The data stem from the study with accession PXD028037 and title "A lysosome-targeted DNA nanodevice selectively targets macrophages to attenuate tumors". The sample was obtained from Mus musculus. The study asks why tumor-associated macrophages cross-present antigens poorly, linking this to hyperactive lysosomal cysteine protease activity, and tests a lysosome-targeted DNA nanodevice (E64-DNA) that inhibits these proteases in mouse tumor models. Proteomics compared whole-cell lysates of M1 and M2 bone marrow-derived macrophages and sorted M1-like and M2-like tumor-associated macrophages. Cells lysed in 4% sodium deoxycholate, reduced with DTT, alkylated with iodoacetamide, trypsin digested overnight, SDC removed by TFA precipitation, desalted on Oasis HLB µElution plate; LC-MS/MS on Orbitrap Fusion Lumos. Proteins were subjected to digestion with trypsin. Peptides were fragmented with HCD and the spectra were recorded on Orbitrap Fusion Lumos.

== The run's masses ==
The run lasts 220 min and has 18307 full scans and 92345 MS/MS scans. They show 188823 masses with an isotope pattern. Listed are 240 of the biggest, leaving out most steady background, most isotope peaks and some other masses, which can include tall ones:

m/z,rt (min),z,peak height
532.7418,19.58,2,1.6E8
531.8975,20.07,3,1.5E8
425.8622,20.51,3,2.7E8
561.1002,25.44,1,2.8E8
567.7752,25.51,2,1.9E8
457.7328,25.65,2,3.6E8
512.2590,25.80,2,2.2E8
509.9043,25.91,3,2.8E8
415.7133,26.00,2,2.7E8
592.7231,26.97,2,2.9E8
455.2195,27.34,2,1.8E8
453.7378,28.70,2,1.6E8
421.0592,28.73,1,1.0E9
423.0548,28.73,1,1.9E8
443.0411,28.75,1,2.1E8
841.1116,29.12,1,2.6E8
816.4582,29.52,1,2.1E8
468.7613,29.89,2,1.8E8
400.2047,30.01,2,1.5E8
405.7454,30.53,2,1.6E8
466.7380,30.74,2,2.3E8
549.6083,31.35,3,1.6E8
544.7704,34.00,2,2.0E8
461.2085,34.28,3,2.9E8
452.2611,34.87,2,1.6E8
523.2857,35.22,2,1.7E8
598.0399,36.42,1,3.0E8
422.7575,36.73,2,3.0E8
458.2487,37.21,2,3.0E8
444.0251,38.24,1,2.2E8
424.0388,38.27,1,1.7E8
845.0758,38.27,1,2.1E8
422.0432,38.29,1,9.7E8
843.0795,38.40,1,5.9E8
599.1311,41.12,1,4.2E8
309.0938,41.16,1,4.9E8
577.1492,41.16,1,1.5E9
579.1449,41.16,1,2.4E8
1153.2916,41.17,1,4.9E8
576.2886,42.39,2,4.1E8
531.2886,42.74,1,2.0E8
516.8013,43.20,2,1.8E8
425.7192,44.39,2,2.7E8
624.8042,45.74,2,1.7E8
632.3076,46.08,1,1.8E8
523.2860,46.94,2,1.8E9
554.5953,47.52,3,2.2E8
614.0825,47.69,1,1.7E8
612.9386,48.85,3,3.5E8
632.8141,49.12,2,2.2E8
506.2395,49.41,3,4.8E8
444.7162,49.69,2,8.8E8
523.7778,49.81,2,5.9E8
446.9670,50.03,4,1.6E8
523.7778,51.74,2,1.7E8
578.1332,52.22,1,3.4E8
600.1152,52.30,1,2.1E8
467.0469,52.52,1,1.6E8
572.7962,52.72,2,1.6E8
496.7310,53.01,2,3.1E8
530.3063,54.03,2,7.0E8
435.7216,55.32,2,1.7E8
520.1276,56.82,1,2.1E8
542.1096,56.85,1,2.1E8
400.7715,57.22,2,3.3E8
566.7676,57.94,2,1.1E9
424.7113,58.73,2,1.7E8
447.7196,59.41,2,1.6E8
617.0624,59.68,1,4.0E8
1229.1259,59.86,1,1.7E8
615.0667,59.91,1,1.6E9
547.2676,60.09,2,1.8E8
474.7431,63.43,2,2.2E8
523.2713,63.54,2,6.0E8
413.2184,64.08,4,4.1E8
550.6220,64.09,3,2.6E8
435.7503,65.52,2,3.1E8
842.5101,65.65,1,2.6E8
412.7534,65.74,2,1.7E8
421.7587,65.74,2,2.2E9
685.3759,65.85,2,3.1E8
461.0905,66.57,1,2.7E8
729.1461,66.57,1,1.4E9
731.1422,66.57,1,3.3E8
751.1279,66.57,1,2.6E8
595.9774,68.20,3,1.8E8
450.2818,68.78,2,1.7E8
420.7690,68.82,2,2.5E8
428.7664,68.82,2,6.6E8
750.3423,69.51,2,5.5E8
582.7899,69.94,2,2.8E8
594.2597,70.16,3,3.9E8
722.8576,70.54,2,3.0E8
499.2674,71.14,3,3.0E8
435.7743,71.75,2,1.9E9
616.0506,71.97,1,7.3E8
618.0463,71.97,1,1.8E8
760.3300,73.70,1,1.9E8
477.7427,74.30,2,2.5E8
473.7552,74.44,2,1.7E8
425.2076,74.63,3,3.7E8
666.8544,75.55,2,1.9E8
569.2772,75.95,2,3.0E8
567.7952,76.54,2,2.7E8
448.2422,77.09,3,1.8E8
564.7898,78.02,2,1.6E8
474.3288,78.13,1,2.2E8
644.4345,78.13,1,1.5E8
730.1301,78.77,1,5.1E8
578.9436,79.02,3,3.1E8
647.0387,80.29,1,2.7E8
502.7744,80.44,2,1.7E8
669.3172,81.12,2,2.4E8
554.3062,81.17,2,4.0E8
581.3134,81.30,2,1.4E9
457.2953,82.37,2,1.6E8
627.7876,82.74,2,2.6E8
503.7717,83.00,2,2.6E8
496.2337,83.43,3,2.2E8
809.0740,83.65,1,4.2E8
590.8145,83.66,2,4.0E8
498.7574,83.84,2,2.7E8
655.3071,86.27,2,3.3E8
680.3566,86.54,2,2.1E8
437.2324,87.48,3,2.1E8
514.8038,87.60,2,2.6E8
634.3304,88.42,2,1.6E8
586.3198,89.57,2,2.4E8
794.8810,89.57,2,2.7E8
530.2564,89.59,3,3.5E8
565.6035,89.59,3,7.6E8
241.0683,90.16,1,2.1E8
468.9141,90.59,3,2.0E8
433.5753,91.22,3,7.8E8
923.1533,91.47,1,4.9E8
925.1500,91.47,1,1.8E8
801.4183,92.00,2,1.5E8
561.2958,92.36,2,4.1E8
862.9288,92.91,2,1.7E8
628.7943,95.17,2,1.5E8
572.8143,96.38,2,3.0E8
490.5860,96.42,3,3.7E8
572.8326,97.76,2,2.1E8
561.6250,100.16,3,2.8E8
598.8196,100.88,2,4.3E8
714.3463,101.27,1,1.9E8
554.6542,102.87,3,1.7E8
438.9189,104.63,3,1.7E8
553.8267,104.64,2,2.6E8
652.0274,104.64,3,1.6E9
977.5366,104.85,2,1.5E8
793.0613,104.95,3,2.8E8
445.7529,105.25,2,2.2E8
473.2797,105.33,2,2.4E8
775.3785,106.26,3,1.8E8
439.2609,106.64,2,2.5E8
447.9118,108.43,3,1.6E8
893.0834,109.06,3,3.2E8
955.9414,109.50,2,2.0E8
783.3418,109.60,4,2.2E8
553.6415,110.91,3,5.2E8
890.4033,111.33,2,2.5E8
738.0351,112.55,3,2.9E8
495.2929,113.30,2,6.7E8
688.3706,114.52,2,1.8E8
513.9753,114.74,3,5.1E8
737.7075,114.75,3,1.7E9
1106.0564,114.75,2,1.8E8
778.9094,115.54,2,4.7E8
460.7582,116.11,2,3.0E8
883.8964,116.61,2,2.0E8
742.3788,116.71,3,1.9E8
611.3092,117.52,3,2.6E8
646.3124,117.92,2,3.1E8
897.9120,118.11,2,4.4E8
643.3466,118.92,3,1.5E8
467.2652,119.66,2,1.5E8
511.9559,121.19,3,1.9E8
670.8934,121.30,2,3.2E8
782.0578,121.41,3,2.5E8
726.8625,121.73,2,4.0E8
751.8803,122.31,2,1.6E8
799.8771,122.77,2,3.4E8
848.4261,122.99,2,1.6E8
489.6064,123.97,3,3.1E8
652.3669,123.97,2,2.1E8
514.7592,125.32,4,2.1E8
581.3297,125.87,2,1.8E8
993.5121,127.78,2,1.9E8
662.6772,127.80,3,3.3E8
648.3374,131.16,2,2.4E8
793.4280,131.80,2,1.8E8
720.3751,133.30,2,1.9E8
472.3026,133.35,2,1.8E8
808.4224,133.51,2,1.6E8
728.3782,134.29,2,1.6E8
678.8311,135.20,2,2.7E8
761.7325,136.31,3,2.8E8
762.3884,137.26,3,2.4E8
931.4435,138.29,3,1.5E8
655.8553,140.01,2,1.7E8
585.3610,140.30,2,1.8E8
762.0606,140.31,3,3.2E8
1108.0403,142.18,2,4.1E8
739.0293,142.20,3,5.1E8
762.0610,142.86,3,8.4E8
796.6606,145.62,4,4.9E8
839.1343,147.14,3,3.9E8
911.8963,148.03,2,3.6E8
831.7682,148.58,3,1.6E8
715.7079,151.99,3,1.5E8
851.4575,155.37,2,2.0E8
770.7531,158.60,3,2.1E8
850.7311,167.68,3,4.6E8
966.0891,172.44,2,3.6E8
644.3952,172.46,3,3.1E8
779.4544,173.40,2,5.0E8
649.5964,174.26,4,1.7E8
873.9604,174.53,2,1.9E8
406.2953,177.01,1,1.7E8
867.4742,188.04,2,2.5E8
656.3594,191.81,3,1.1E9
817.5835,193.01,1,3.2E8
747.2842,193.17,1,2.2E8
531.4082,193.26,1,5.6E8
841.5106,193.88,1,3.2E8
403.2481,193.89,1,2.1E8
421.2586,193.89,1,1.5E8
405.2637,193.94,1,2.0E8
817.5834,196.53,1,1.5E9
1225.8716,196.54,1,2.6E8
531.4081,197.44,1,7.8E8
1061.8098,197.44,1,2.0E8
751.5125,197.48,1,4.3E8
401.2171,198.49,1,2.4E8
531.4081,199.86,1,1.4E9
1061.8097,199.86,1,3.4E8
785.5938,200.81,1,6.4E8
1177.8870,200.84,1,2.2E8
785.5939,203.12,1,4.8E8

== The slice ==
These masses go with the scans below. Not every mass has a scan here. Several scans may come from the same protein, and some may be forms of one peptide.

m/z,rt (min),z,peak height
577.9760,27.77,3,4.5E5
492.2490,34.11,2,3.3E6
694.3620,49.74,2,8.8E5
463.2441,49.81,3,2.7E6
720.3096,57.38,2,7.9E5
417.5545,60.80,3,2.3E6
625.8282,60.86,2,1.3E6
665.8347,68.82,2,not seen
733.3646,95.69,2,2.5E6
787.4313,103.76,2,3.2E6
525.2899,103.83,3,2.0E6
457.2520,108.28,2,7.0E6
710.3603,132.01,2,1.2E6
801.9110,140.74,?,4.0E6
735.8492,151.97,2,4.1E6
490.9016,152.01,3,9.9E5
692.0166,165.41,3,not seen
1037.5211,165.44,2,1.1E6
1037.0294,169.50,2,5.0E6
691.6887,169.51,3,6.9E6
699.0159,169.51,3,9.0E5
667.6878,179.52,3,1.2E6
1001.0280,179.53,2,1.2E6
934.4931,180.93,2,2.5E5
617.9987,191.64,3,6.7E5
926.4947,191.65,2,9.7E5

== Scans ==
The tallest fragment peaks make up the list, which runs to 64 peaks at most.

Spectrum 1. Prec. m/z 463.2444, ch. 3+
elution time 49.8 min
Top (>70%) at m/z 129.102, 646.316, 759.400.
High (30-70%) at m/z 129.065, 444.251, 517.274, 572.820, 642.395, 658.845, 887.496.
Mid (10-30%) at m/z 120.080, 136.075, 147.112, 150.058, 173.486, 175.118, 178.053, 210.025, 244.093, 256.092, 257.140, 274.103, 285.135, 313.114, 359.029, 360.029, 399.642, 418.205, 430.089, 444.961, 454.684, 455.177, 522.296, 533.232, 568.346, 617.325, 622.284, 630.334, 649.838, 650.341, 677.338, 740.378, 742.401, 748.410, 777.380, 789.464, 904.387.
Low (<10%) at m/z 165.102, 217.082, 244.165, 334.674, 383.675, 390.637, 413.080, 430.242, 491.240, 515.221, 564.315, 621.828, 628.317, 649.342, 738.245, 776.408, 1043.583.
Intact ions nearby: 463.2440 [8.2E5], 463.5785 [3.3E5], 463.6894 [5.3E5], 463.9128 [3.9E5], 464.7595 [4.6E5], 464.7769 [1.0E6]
Assignments: y1 +R 175.118, y3 +NE 418.205, y4 +V 517.274, y5 +E 646.316, y6 +L 759.400, y7 +K 887.496, y7(2+) 444.251, y9 +GV 1043.583, y9(2+) 522.296, y10(2+) +T 572.820, y11(2+) +D 630.334, y12(2+) +G 658.845, b2 +AG 129.065, b3 +D 244.093, y12-H2O(2+) 649.838, internal DT 217.082, internal GDT-H2O 256.092, internal GDT 274.103, y12-H2O(2+) M+1 650.341
Top candidate: AGDTGVKLEVNER
Confidence: 99%
Competing matches: n/a

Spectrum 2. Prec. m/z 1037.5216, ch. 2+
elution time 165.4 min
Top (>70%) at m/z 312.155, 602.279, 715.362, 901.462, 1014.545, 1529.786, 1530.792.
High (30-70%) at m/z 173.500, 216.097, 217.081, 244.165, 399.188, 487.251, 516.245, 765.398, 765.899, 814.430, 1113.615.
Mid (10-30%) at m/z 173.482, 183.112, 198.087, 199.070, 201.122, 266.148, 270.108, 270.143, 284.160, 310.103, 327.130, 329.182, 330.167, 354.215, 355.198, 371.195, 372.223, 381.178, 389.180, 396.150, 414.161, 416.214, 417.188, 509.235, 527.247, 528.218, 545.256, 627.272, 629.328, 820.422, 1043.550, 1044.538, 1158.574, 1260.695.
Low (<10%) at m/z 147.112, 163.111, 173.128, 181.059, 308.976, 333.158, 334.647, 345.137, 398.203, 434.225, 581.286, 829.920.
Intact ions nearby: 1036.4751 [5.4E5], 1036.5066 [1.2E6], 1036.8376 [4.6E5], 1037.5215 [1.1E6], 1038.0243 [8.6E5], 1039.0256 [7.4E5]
Assignments: y1 +K 147.112, y2 +P 244.165, y3 +Q 372.223, y4 +D 487.251, y5 +N[+0.9840] 602.279, y6 +L 715.362, y7 +V 814.430, y8 +S 901.462, y9 +L 1014.545, y10 +V 1113.615, y11 +F 1260.695, y14 +PGD 1529.786, y14(2+) 765.398, b2 +ES 217.081, b3 +L 330.167, b5 +SQ 545.256, y3-H2O 354.215, y3-NH3 355.198, y15-H2O(2+) 820.422, b2-H2O 199.070, b3-H2O 312.155, b4-H2O 399.188, b5-H2O 527.247, internal SL-CO 173.128, internal SL-H2O 183.112, internal SQ-H2O 198.087, internal SL 201.122, internal SQ 216.097, internal PGD 270.108, internal LSQ 329.182, internal SLSQ 416.214, internal PGDFV 516.245, internal PGDFVL 629.328, y14(2+) M+1 765.899, y14 M+1 1530.792
Top candidate: ESLSQPGDFVLSVLN[+0.9840]DQPK
Confidence: 99%
Competing matches: n/a

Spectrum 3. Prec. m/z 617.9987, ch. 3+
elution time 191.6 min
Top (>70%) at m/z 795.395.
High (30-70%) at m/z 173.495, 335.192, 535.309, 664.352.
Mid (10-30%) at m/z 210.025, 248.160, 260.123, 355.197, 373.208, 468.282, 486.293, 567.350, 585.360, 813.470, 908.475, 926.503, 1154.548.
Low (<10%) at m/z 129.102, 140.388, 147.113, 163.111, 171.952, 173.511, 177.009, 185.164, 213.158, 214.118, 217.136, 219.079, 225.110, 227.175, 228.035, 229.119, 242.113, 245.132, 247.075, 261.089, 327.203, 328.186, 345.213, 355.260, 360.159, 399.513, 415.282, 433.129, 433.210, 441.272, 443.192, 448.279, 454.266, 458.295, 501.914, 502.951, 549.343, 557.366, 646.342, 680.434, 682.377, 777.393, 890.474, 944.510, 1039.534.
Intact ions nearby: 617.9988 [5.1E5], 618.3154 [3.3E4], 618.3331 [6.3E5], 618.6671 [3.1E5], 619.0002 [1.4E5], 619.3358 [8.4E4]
Assignments: y1 +K 147.113, y2 +T 248.160, y3 +S 335.192, y4 +I 448.279, y5 +S 535.309, y6 +E 664.352, y7 +M 795.395, y8 +L 908.475, y10 +DM 1154.548, b3 +TGT 260.123, b4 +I 373.208, b5 +I 486.293, b6 +V 585.360, b8 +ID 813.470, b9 +M 944.510, y1-H2O 129.102, y6-H2O 646.342, y7-H2O 777.393, y8-H2O 890.474, b3-H2O 242.113, b4-H2O 355.197, b5-H2O 468.282, b6-H2O 567.350, b7-H2O 680.434, b9-H2O 926.503, a4 345.213, a5 458.295, a6 557.366, internal IV-CO 185.164, internal IV 213.158, internal ML-CO 217.136, internal DM-CO 219.079, internal II 227.175, internal ID 229.119, internal ML 245.132, internal DM 247.075, internal ME 261.089, internal VID 328.186, internal IDM 360.159, internal IVID 441.272
Top candidate: TGTIIVIDMLMESISTK
Confidence: 99%
Competing matches: n/a

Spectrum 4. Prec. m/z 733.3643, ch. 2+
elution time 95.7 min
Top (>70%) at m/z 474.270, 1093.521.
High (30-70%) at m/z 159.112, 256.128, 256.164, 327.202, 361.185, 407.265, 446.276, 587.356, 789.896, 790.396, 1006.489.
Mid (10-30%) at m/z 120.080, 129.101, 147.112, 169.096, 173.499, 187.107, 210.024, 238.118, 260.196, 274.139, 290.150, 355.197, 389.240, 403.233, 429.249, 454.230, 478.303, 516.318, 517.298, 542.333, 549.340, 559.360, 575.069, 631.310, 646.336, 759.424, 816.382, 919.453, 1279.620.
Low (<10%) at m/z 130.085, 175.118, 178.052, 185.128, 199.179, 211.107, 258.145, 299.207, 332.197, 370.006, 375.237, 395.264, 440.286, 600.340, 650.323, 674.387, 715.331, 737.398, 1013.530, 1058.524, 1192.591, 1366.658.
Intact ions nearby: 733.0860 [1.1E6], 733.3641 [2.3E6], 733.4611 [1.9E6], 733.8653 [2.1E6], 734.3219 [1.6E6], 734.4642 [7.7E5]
Assignments: y1 +K 147.112, y3 +LE 389.240, y4 +Q 517.298, y5 +E 646.336, y6 +L 759.424, y7 +C[+57.0215] 919.453, y8 +S 1006.489, y9 +S 1093.521, y10 +V 1192.591, y11 +S 1279.620, y12 +S 1366.658, b2 +VS 187.107, b3 +S 274.139, y1-H2O 129.101, y1-NH3 130.085, y2-H2O 258.145, y11-H2O(2+) 631.310, b2-H2O 169.096, b3-H2O 256.128, b4-H2O 355.197, a2 159.112
Top candidate: VSSVSSC[+57.0215]LEQLEK
Confidence: 99%
Competing matches: n/a

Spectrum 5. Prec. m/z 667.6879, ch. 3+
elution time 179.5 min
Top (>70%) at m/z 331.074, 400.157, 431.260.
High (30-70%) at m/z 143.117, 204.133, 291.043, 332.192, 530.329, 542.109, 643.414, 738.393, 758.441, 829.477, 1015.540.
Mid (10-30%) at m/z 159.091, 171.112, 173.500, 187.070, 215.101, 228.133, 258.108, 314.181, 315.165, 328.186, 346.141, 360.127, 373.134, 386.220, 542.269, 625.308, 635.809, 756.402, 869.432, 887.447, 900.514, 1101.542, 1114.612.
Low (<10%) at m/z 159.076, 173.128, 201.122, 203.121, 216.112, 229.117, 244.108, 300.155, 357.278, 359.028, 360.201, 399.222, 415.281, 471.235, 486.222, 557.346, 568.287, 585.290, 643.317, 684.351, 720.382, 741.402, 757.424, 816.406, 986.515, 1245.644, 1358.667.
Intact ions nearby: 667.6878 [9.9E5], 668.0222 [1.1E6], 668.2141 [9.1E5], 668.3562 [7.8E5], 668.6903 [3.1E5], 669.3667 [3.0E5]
Assignments: y2 +GK 204.133, y3 +Q 332.192, y4 +V 431.260, y5 +V 530.329, y6 +L 643.414, y7 +D 758.441, y8 +A 829.477, y9 +A 900.514, y10 +D 1015.540, y11 +V 1114.612, y12 +M 1245.644, b2 +AV 171.112, b3 +G 228.133, b5 +WG 471.235, b6 +A 542.269, b7 +T 643.317, b8 +I 756.402, b9 +M 887.447, b10 +V 986.515, b11 +D 1101.542, y3-H2O 314.181, y3-NH3 315.165, y7-NH3 741.402, b7-H2O 625.308, b8-H2O 738.393, b9-H2O 869.432, a2 143.117, internal DA-CO 159.076, internal DA 187.070, internal DL-CO 201.122, internal VD 215.101, internal GW-CO 216.112, internal DL 229.117, internal GW 244.108, internal DAA 258.108, internal ADL 300.155, internal DLV 328.186, internal MVD 346.141, internal DAAD 373.134, internal ADLV 399.222, immonium W 159.091
Top candidate: AVGWGATIMVDAADLVVQGK
Confidence: 99%
Competing matches: n/a

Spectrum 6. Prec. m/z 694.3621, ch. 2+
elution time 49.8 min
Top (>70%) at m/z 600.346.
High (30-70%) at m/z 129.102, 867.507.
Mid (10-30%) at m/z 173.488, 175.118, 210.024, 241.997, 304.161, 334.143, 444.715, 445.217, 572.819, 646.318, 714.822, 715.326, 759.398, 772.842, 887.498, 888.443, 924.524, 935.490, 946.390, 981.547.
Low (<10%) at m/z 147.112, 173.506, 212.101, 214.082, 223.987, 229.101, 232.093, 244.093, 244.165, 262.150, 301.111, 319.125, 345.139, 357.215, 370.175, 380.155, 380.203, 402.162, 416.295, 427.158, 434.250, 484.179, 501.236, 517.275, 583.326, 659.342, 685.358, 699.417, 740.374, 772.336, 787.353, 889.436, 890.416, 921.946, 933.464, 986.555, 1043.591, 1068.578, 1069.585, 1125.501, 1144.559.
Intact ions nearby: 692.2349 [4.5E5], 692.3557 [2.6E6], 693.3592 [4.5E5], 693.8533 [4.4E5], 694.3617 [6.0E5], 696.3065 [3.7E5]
Same neutral mass as scan 1, in a different charge state and at about the same time. Recurring here: scan 1's b3, y1, y4, y5, y6, y7, y9 and y10(2+).
Assignments: y1 +R 175.118, y2 +E 304.161, y4 +VN 517.275, y5 +E 646.318, y6 +L 759.398, y6(2+) 380.203, y7 +K 887.498, y8 +V 986.555, y9 +G 1043.591, y10(2+) +T 572.819, b3 +AGD 244.093, b4 +T 345.139, b5 +G 402.162, b6 +V 501.236, prec-H2O(2+) 685.358
Top candidate: AGDTGVKLEVNER
Confidence: 99%
Competing matches: n/a

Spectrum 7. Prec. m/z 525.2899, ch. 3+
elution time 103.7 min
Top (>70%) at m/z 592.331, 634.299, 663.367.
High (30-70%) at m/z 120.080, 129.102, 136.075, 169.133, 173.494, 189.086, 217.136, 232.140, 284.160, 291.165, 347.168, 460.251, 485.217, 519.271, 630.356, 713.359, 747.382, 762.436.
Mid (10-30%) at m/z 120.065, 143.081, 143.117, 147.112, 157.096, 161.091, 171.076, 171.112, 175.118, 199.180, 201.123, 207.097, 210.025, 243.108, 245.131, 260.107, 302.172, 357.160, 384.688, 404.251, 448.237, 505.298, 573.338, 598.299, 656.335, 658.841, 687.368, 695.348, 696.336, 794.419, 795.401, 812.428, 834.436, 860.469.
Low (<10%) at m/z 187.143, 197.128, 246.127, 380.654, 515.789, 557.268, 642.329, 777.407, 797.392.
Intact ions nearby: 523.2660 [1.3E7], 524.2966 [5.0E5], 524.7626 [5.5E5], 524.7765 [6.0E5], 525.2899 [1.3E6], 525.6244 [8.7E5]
Assignments: y1 +K 147.112, y3 +SG 291.165, y4 +I 404.251, y5 +T 505.298, y6 +S 592.331, y7 +A 663.367, y8 +V 762.436, b2 +GV 157.096, b8 713.359, b9 +V 812.428, b8-H2O 695.348, b8-NH3 696.336, b9-H2O 794.419, b9-NH3 795.401, a2 129.102, internal STI-H2O 284.160, internal STI 302.172
Top candidate: GVNQATAAVVASTISGK
Confidence: 99%
Competing matches: n/a

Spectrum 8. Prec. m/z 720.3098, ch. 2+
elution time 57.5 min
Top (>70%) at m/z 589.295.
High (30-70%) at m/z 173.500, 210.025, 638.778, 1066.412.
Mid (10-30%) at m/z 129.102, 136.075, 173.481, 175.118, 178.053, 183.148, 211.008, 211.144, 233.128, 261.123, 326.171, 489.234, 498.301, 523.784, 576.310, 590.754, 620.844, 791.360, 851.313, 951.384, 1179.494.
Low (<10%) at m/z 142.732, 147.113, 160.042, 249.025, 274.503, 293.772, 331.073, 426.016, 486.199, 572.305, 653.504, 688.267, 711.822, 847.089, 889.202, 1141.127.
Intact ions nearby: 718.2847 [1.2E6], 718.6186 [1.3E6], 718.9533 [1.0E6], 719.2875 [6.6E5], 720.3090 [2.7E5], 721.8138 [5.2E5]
Assignments: y1 +R 175.118, y5 589.295, y7 +SD 791.360, y8 +C[+57.0215] 951.384, y9 +N[+0.9840] 1066.412, y10 +L 1179.494, y11(2+) +P 638.778, b2 +YP 261.123, b4 +LN[+0.9840] 489.234, a2 233.128, internal PL-CO 183.148, internal PL 211.144, internal PLN[+0.9840] 326.171, internal PLN[+0.9840]C[+57.0215] 486.199, immonium Y 136.075
Top candidate: YPLN[+0.9840]C[+57.0215]SDPTSER
Confidence: 99%
Competing matches: n/a

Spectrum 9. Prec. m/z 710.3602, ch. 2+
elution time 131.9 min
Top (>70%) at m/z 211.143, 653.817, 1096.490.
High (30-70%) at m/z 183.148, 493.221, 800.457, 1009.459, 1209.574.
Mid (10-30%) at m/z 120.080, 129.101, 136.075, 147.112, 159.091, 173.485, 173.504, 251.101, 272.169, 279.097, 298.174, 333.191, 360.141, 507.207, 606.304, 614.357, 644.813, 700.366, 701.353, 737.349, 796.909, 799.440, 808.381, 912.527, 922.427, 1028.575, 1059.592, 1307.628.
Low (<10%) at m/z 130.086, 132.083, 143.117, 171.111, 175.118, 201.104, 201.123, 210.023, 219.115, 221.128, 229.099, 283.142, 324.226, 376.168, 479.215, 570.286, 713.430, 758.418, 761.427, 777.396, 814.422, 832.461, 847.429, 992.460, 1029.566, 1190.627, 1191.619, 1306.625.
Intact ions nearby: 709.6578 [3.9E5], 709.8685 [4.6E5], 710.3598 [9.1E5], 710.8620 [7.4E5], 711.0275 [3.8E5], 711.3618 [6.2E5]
Assignments: y1 +K 147.112, y2 +W 333.191, y3 +C[+57.0215] 493.221, y4 +L 606.304, y5 +M 737.349, y6 +A 808.381, y7 +N 922.427, y8 +S 1009.459, y9 +S 1096.490, y10 +L 1209.574, y11 +P 1306.625, y11(2+) 653.817, b2 +LP 211.143, b3 +L 324.226, y1-H2O 129.101, y1-NH3 130.086, y11-H2O(2+) 644.813, a2 183.148, prec-H2O(2+) 701.353, internal LS 201.123, internal PLS 298.174, internal PLSSNA 570.286, immonium W 159.091, y11 M+1 1307.628
Top candidate: LPLSSNAMLC[+57.0215]WK
Confidence: 99%
Competing matches: n/a
Probable co-eluting peptide: DYIDISVAVATPR (2+, m/z 710.38): y1 175.118, y2 272.169, b2 279.097, b4 507.207, y6 614.357, y7 713.430, y8 800.457, y10 1028.575

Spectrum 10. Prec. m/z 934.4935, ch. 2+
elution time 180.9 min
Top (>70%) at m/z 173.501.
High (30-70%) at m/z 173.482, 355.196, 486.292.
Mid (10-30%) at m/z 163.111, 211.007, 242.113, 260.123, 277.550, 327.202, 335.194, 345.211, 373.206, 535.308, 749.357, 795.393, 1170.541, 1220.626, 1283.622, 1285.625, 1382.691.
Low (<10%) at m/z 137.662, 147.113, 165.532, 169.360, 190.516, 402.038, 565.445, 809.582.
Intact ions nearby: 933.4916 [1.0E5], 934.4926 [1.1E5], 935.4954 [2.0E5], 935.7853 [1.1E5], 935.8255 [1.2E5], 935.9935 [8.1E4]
Against scan 3, this peptide measures about 16.00 Da heavier. Shared peaks include that scan's b3, b4, b5, y1, y3, y5 and y7. Shifted by that mass: that scan's y10 to 1170.541.
Assignments: y1 +K 147.113, y3 +ST 335.194, y5 +SI 535.308, y7 +ME 795.393, y10 +DM[+15.9949]L 1170.541, y11 +I 1283.622, y12 +V 1382.691, b3 +TGT 260.123, b4 +I 373.206, b5 +I 486.292, b3-H2O 242.113, b4-H2O 355.196, a4 345.211
Top candidate: TGTIIVIDM[+15.9949]LMESISTK
Confidence: 95%
Competing matches: n/a

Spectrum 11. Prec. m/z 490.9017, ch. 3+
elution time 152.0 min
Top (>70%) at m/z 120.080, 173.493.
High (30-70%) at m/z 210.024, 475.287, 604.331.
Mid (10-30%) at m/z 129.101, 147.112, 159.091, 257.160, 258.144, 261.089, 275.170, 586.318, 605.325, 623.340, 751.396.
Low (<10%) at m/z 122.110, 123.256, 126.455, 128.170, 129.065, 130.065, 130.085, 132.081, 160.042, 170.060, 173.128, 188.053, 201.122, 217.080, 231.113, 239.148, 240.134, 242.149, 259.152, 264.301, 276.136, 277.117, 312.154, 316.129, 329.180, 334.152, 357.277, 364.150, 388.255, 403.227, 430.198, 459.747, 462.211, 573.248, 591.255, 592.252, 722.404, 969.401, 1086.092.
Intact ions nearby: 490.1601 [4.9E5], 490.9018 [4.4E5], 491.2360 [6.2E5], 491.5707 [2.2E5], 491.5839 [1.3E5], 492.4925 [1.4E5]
Assignments: y1 +K 147.112, y2 +Q 275.170, y3 +L 388.255, y4 +S 475.287, y5 +E 604.331, y6 +F 751.396, b2 +AG 129.065, b3 +F 276.136, b4 +W 462.211, b5 +E 591.255, y1-H2O 129.101, y1-NH3 130.085, y2-H2O 257.160, y2-NH3 258.144, y5-H2O 586.318, b5-H2O 573.248, internal SL-CO 173.128, internal SL 201.122, internal ES 217.080, internal LQ 242.149, internal EF 277.117, internal WE 316.129, internal SLQ 329.180, internal FW 334.152, internal FES 364.150, immonium F 120.080, immonium W 159.091
Top candidate: AGFWEEFESLQK
Confidence: 99%
Competing matches: n/a

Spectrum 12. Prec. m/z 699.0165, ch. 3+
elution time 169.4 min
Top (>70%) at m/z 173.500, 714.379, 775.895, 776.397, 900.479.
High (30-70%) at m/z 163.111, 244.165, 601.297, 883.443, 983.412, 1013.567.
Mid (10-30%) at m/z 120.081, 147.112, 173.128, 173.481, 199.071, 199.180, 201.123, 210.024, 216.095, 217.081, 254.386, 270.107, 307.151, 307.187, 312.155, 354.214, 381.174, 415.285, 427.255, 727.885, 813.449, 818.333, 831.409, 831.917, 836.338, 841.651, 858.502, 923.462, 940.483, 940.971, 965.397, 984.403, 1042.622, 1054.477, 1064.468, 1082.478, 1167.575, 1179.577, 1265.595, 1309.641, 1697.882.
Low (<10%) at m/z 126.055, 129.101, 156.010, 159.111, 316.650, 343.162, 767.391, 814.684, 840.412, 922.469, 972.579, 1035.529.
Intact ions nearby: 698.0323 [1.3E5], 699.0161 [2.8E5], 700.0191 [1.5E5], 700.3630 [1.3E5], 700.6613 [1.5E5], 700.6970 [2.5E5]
Relative to scan 2, this peptide measures about 21.00 Da heavier. Recurring here: that scan's b2, y1 and y2. Shifted by that mass, divided by the ion's charge: scan 2's y14(2+) to 775.895.
Assignments: y1 +K 147.112, y2 +P 244.165, y5 +NDQ 601.297, y6 +L 714.379, y7 +V 813.449, y8 +S 900.479, y9 +L 1013.567, y14(2+) 775.895, y16(2+) +SQ 883.443, b2 +ES 217.081, b8 836.338, b9 +F 983.412, b10 +V 1082.478, y1-H2O 129.101, y3-H2O 354.214, y14-NH3(2+) 767.391, y15-NH3(2+) 831.409, b2-H2O 199.071, b3-H2O 312.155, b8-H2O 818.333, b9-H2O 965.397, b10-H2O 1064.468, a10 1054.477, internal SL-CO 173.128, internal SL 201.123, internal LND 343.162, immonium F 120.081, y14(2+) M+1 776.397, y15-NH3(2+) M+1 831.917
Top candidate: ESLSQPGDFVLSVLNDQPK and a sodium ion in place of a proton (+21.982 Da), position not fixed by the fragments
Confidence: 90%
Competing matches: n/a

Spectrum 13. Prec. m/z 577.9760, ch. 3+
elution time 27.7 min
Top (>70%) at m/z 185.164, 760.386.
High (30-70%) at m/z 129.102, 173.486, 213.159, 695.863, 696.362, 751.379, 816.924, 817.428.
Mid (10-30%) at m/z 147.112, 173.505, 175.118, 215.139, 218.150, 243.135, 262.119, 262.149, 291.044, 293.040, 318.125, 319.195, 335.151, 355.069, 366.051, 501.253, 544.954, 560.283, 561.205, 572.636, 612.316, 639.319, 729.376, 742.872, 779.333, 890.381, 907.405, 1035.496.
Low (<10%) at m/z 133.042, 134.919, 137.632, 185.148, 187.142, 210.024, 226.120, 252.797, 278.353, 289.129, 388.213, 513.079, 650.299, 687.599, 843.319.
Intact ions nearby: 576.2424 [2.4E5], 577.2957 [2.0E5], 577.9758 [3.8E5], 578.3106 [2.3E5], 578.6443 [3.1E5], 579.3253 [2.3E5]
Assignments: y1 +K 147.112, y2 +A 218.150, y3 +T 319.195, y6 +SED 650.299, y7 +E 779.333, y8 +Q 907.405, y9 +K 1035.496, y11(2+) +NK 639.319, y12(2+) +L 695.863, y13(2+) +E 760.386, y14(2+) +L 816.924, y14(3+) 544.954, b2 +VL 213.159, y1-H2O 129.102, y8-NH3 890.381, y13-H2O(2+) 751.379, a2 185.164, internal LE-CO 215.139, internal LE 243.135, y12(2+) M+1 696.362, y14(2+) M+1 817.428
Top candidate: VLELNKKQESEDTAK
Confidence: 99%
Competing matches: n/a

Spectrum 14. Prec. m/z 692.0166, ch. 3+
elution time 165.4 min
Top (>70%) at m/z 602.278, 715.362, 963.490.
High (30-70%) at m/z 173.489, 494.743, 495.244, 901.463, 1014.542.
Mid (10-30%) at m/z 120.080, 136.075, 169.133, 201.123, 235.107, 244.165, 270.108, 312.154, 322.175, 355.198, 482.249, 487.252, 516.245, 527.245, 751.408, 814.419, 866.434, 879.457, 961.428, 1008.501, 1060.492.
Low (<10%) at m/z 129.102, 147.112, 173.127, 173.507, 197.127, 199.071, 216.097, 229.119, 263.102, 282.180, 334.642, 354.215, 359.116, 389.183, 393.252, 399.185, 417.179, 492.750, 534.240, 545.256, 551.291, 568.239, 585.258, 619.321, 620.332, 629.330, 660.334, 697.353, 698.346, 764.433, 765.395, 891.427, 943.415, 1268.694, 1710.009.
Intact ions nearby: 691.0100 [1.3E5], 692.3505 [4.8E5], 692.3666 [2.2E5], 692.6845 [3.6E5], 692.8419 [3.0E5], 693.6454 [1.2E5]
The same neutral mass as scan 2, in a different charge state and at about the same time. The peaks in common include scan 2's y2, y4, y5, y6, y7, y8, y9 and y14(2+).
Assignments: y1 +K 147.112, y2 +P 244.165, y4 +DQ 487.252, y5 +N[+0.9840] 602.278, y6 +L 715.362, y7 +V 814.419, y8 +S 901.463, y9 +L 1014.542, y14(2+) 765.395, b5 545.256, b9 961.428, b10 +V 1060.492, y1-H2O 129.102, y3-H2O 354.215, y3-NH3 355.198, y5-NH3 585.258, y6-H2O 697.353, b2-H2O 199.071, b3-H2O 312.154, b4-H2O 399.185, b5-H2O 527.245, b9-H2O 943.415, internal SL-CO 173.127, internal SL 201.123, internal SQ 216.097, internal LN[+0.9840] 229.119, internal DF-CO 235.107, internal DF 263.102, internal PGD 270.108, internal PGDF 417.179, internal PGDFV 516.245, internal PGDFVL 629.330, immonium F 120.080
Top candidate: ESLSQPGDFVLSVLN[+0.9840]DQPK
Confidence: 99%
Competing matches: n/a

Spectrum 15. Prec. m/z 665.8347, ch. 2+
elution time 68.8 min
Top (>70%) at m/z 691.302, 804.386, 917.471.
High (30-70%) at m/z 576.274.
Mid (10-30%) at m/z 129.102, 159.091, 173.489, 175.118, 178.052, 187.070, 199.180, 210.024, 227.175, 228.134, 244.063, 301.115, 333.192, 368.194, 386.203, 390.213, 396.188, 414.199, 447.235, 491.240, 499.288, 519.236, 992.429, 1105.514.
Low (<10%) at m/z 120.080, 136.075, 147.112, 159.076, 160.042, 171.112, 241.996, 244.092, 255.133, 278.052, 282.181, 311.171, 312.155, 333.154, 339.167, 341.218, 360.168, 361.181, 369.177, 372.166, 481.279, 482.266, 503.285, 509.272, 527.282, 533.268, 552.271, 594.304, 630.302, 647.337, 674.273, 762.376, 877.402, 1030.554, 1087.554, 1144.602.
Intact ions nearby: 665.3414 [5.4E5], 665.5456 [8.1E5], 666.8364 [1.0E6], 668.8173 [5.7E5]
Assignments: y1 +R 175.118, y3 +GE 361.181, y5 +SQ 576.274, y6 +N[+0.9840] 691.302, y7 +I 804.386, y8 +L 917.471, y9 +I 1030.554, y11 +GG 1144.602, b2 +GE 187.070, b3 +G 244.092, b4 +G 301.115, b5 +I 414.199, b6 +L 527.282, y6-NH3 674.273, b5-H2O 396.188, b6-H2O 509.272, a2 159.076, a5 386.203, a6 499.288, internal GI 171.112, internal IL-CO 199.180, internal IL 227.175, internal GGI 228.134, internal GGIL 341.218
Top candidate: GEGGILIN[+0.9840]SQGER
Confidence: 99%
Competing matches: n/a

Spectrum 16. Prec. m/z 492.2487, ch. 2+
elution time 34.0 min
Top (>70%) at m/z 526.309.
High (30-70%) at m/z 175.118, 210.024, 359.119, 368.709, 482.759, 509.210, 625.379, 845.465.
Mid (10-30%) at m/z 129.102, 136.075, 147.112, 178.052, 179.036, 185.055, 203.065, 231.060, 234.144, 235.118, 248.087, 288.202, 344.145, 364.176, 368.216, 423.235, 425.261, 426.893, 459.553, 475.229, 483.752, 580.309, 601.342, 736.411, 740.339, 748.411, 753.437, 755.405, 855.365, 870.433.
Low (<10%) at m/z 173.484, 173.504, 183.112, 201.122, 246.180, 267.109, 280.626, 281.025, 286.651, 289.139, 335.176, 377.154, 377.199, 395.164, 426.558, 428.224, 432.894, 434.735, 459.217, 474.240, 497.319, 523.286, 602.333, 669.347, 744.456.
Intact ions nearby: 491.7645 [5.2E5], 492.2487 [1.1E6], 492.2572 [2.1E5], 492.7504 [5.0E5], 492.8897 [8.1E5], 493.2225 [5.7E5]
Assignments: y1 +R 175.118, y2 +I 288.202, y3 +H 425.261, y4 +T 526.309, y5 +V 625.379, y6 +Q 753.437, y7(2+) +D 434.735, b2 +DD 231.060, b3 +Q 359.119, y6-NH3 736.411, y6-H2O(2+) 368.216, y6-NH3(2+) 368.709, a2 203.065
Top candidate: DDQVTHIR
Confidence: 99%
Competing matches: n/a

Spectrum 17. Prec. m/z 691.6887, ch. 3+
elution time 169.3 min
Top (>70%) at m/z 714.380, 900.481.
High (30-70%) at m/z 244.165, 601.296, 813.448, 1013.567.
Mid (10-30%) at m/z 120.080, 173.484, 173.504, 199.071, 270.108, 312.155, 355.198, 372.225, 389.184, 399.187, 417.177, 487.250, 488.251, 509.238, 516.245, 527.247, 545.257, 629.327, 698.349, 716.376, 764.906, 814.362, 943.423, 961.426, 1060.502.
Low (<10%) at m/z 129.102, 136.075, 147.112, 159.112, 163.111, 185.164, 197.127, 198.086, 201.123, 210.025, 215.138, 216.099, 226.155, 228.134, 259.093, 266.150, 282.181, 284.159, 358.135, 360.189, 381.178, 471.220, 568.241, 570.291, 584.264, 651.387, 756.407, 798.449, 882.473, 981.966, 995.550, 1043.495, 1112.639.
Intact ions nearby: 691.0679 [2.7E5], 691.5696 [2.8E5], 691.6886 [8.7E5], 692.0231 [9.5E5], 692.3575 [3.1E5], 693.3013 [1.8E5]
Relative to scan 14, this peptide measures about 0.98 Da lighter. Recurring here: scan 14's b5, b9, b10, y1, y2 and y4. Shifted by that mass: that scan's y5 to 601.296, y6 to 714.380, y7 to 813.448, y8 to 900.481, y9 to 1013.567.
Assignments: y1 +K 147.112, y2 +P 244.165, y3 +Q 372.225, y4 +D 487.250, y5 +N 601.296, y6 +L 714.380, y7 +V 813.448, y8 +S 900.481, y9 +L 1013.567, y10 +V 1112.639, y13(2+) +GDF 716.376, y14(2+) +P 764.906, b5 545.257, b8 +PGD 814.362, b9 +F 961.426, b10 +V 1060.502, y1-H2O 129.102, y2-H2O 226.155, y3-NH3 355.198, y5-NH3 584.264, y8-H2O 882.473, y9-H2O 995.550, b2-H2O 199.071, b3-H2O 312.155, b4-H2O 399.187, b5-H2O 527.247, b9-H2O 943.423, internal SQ-H2O 198.086, internal SL 201.123, internal SQ 216.099, internal LN 228.134, internal PGD 270.108, internal NDQ 358.135, internal PGDF 417.177, internal LNDQ 471.220, internal PGDFV 516.245, internal PGDFVL 629.327, immonium F 120.080
Top candidate: ESLSQPGDFVLSVLNDQPK
Confidence: 99%
Competing matches: n/a

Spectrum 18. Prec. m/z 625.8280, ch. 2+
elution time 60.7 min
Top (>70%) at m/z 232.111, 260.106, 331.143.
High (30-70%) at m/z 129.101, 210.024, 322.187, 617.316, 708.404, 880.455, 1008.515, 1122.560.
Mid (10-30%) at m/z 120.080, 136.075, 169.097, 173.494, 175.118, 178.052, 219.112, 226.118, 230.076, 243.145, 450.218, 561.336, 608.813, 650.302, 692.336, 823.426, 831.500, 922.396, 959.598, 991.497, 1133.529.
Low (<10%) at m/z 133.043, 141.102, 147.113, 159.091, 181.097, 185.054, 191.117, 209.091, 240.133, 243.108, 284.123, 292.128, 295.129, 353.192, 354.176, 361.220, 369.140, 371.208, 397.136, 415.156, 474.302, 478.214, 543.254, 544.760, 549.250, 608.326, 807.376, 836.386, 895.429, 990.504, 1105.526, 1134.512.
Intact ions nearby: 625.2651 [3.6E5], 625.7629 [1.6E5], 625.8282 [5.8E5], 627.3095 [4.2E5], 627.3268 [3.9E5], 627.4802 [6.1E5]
Assignments: y1 +R 175.118, y3 +SV 361.220, y4 +L 474.302, y5 +S 561.336, y6 +F 708.404, y7 +D 823.426, y8 +G 880.455, y9 +Q 1008.515, y10 +N 1122.560, b2 +KN 243.145, b3 +Q 371.208, b5 +GD 543.254, y9-H2O 990.504, y9-NH3 991.497, y10-NH3 1105.526, b2-NH3 226.118, b3-H2O 353.192, b3-NH3 354.176, prec-NH3(2+) 617.316, internal NQGD 415.156, immonium F 120.080
Top candidate: KNQGDFSLSVR
Confidence: 99%
Competing matches: n/a

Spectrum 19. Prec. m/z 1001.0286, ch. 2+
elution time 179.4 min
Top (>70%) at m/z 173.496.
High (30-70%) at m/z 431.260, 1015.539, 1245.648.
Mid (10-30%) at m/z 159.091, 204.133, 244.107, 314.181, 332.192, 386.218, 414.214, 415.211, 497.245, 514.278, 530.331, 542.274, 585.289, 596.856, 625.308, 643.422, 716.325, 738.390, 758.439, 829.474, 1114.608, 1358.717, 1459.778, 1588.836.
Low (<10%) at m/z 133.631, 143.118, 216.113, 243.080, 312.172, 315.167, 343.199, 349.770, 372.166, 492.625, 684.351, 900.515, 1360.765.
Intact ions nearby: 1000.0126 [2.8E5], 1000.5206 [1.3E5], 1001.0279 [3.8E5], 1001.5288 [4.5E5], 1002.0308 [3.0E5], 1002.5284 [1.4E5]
Same neutral mass as scan 5, in a different charge state and at about the same time. Shared peaks include scan 5's y4, y5, y7, y8, y9, y10, y11 and y12.
Assignments: y2 +GK 204.133, y3 +Q 332.192, y4 +V 431.260, y5 +V 530.331, y7 +DL 758.439, y8 +A 829.474, y9 +A 900.515, y10 +D 1015.539, y11 +V 1114.608, y12 +M 1245.648, y13 +I 1358.717, y14 +T 1459.778, b4 414.214, b6 +GA 542.274, y3-H2O 314.181, y3-NH3 315.167, b7-H2O 625.308, b8-H2O 738.390, a2 143.118, a4 386.218, a6 514.278, internal GW-CO 216.113, internal GW 244.107, internal GATI 343.199, internal GWGA 372.166, immonium W 159.091
Top candidate: AVGWGATIMVDAADLVVQGK
Confidence: 99%
Competing matches: n/a

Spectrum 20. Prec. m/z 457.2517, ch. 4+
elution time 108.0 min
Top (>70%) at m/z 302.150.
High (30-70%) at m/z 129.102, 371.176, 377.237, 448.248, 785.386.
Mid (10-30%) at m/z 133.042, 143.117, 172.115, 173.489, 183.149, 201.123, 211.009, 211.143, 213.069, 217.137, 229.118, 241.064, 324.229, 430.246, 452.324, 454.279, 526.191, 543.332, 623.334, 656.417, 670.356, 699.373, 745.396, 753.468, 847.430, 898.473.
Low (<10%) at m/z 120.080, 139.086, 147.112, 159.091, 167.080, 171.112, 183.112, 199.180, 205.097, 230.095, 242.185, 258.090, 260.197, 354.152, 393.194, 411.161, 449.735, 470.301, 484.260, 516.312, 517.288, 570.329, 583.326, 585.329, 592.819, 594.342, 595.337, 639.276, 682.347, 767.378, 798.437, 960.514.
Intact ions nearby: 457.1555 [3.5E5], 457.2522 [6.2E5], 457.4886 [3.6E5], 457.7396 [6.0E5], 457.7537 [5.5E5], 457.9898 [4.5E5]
Assignments: y1 +K 147.112, y2 +I 260.197, y4 +GH 454.279, y5 +E 583.326, y6 +S 670.356, y7 +N[+0.9840] 785.386, y7(2+) 393.194, y8 +L 898.473, y8(2+) 449.735, b2 +DL 229.118, b4 +KL 470.301, y1-H2O 129.102, y2-H2O 242.185, y7-H2O 767.378, a2 201.123
Top candidate: DLKLNNVMLN[+0.9840]SEGHIK
Confidence: 65%
Competing matches: DLKLN[+0.9840]NVMLNSEGHIK (10%); another sequence or form (25%)

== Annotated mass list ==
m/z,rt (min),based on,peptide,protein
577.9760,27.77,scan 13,VLELNKKQESEDTAK,Ptpn6
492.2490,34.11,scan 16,DDQVTHIR,Ptpn6
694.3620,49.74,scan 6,AGDTGVKLEVNER,Hip1
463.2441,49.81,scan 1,AGDTGVKLEVNER,Hip1
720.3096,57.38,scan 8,YPLN[+0.9840]C[+57.0215]SDPTSER,Ptpn6
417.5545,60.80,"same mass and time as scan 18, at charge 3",KNQGDFSLSVR,Ptpn6
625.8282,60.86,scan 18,KNQGDFSLSVR,Ptpn6
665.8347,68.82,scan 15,GEGGILIN[+0.9840]SQGER,Sdha
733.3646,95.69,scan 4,VSSVSSC[+57.0215]LEQLEK,Hip1
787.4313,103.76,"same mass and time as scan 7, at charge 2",GVNQATAAVVASTISGK,Hip1
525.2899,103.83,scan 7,GVNQATAAVVASTISGK,Hip1
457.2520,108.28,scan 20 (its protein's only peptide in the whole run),DLKLNNVMLN[+0.9840]SEGHIK (uncertain),"Prkca, if the peptide is right (rests on one peptide)"
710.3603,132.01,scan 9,LPLSSNAMLC[+57.0215]WK,Hip1
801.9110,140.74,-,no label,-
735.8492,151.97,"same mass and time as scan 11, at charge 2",AGFWEEFESLQK,Ptpn6
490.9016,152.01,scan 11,AGFWEEFESLQK,Ptpn6
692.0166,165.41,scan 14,ESLSQPGDFVLSVLN[+0.9840]DQPK,Ptpn6
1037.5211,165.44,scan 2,ESLSQPGDFVLSVLN[+0.9840]DQPK,Ptpn6
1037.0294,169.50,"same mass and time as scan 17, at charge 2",ESLSQPGDFVLSVLNDQPK,Ptpn6
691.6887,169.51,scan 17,ESLSQPGDFVLSVLNDQPK,Ptpn6
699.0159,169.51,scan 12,"ESLSQPGDFVLSVLNDQPK and a sodium ion in place of a proton (+21.982 Da), position not fixed by the fragments",Ptpn6
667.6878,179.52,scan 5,AVGWGATIMVDAADLVVQGK,Hip1
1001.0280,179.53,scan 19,AVGWGATIMVDAADLVVQGK,Hip1
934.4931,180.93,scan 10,TGTIIVIDM[+15.9949]LMESISTK,Ptpn6
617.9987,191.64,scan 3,TGTIIVIDMLMESISTK,Ptpn6
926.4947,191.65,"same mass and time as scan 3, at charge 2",TGTIIVIDMLMESISTK,Ptpn6

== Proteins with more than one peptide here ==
- Scans 1, 4, 5, 6, 7, 9 and 19: 5 peptides of Huntingtin-interacting protein 1 (Hip1, Q8VD75). These scans cover residues 83-94, 653-665, 802-814, 870-889 and 933-949 of its 1029 residues.
- Scans 2, 3, 8, 10, 11, 12, 13, 14, 16, 17 and 18: 7 peptides of Tyrosine-protein phosphatase non-receptor type 6 (Ptpn6, P29351). These scans cover residues 34-44, 46-53, 98-109, 137-155, 227-253 and 460-476 of its 595 residues.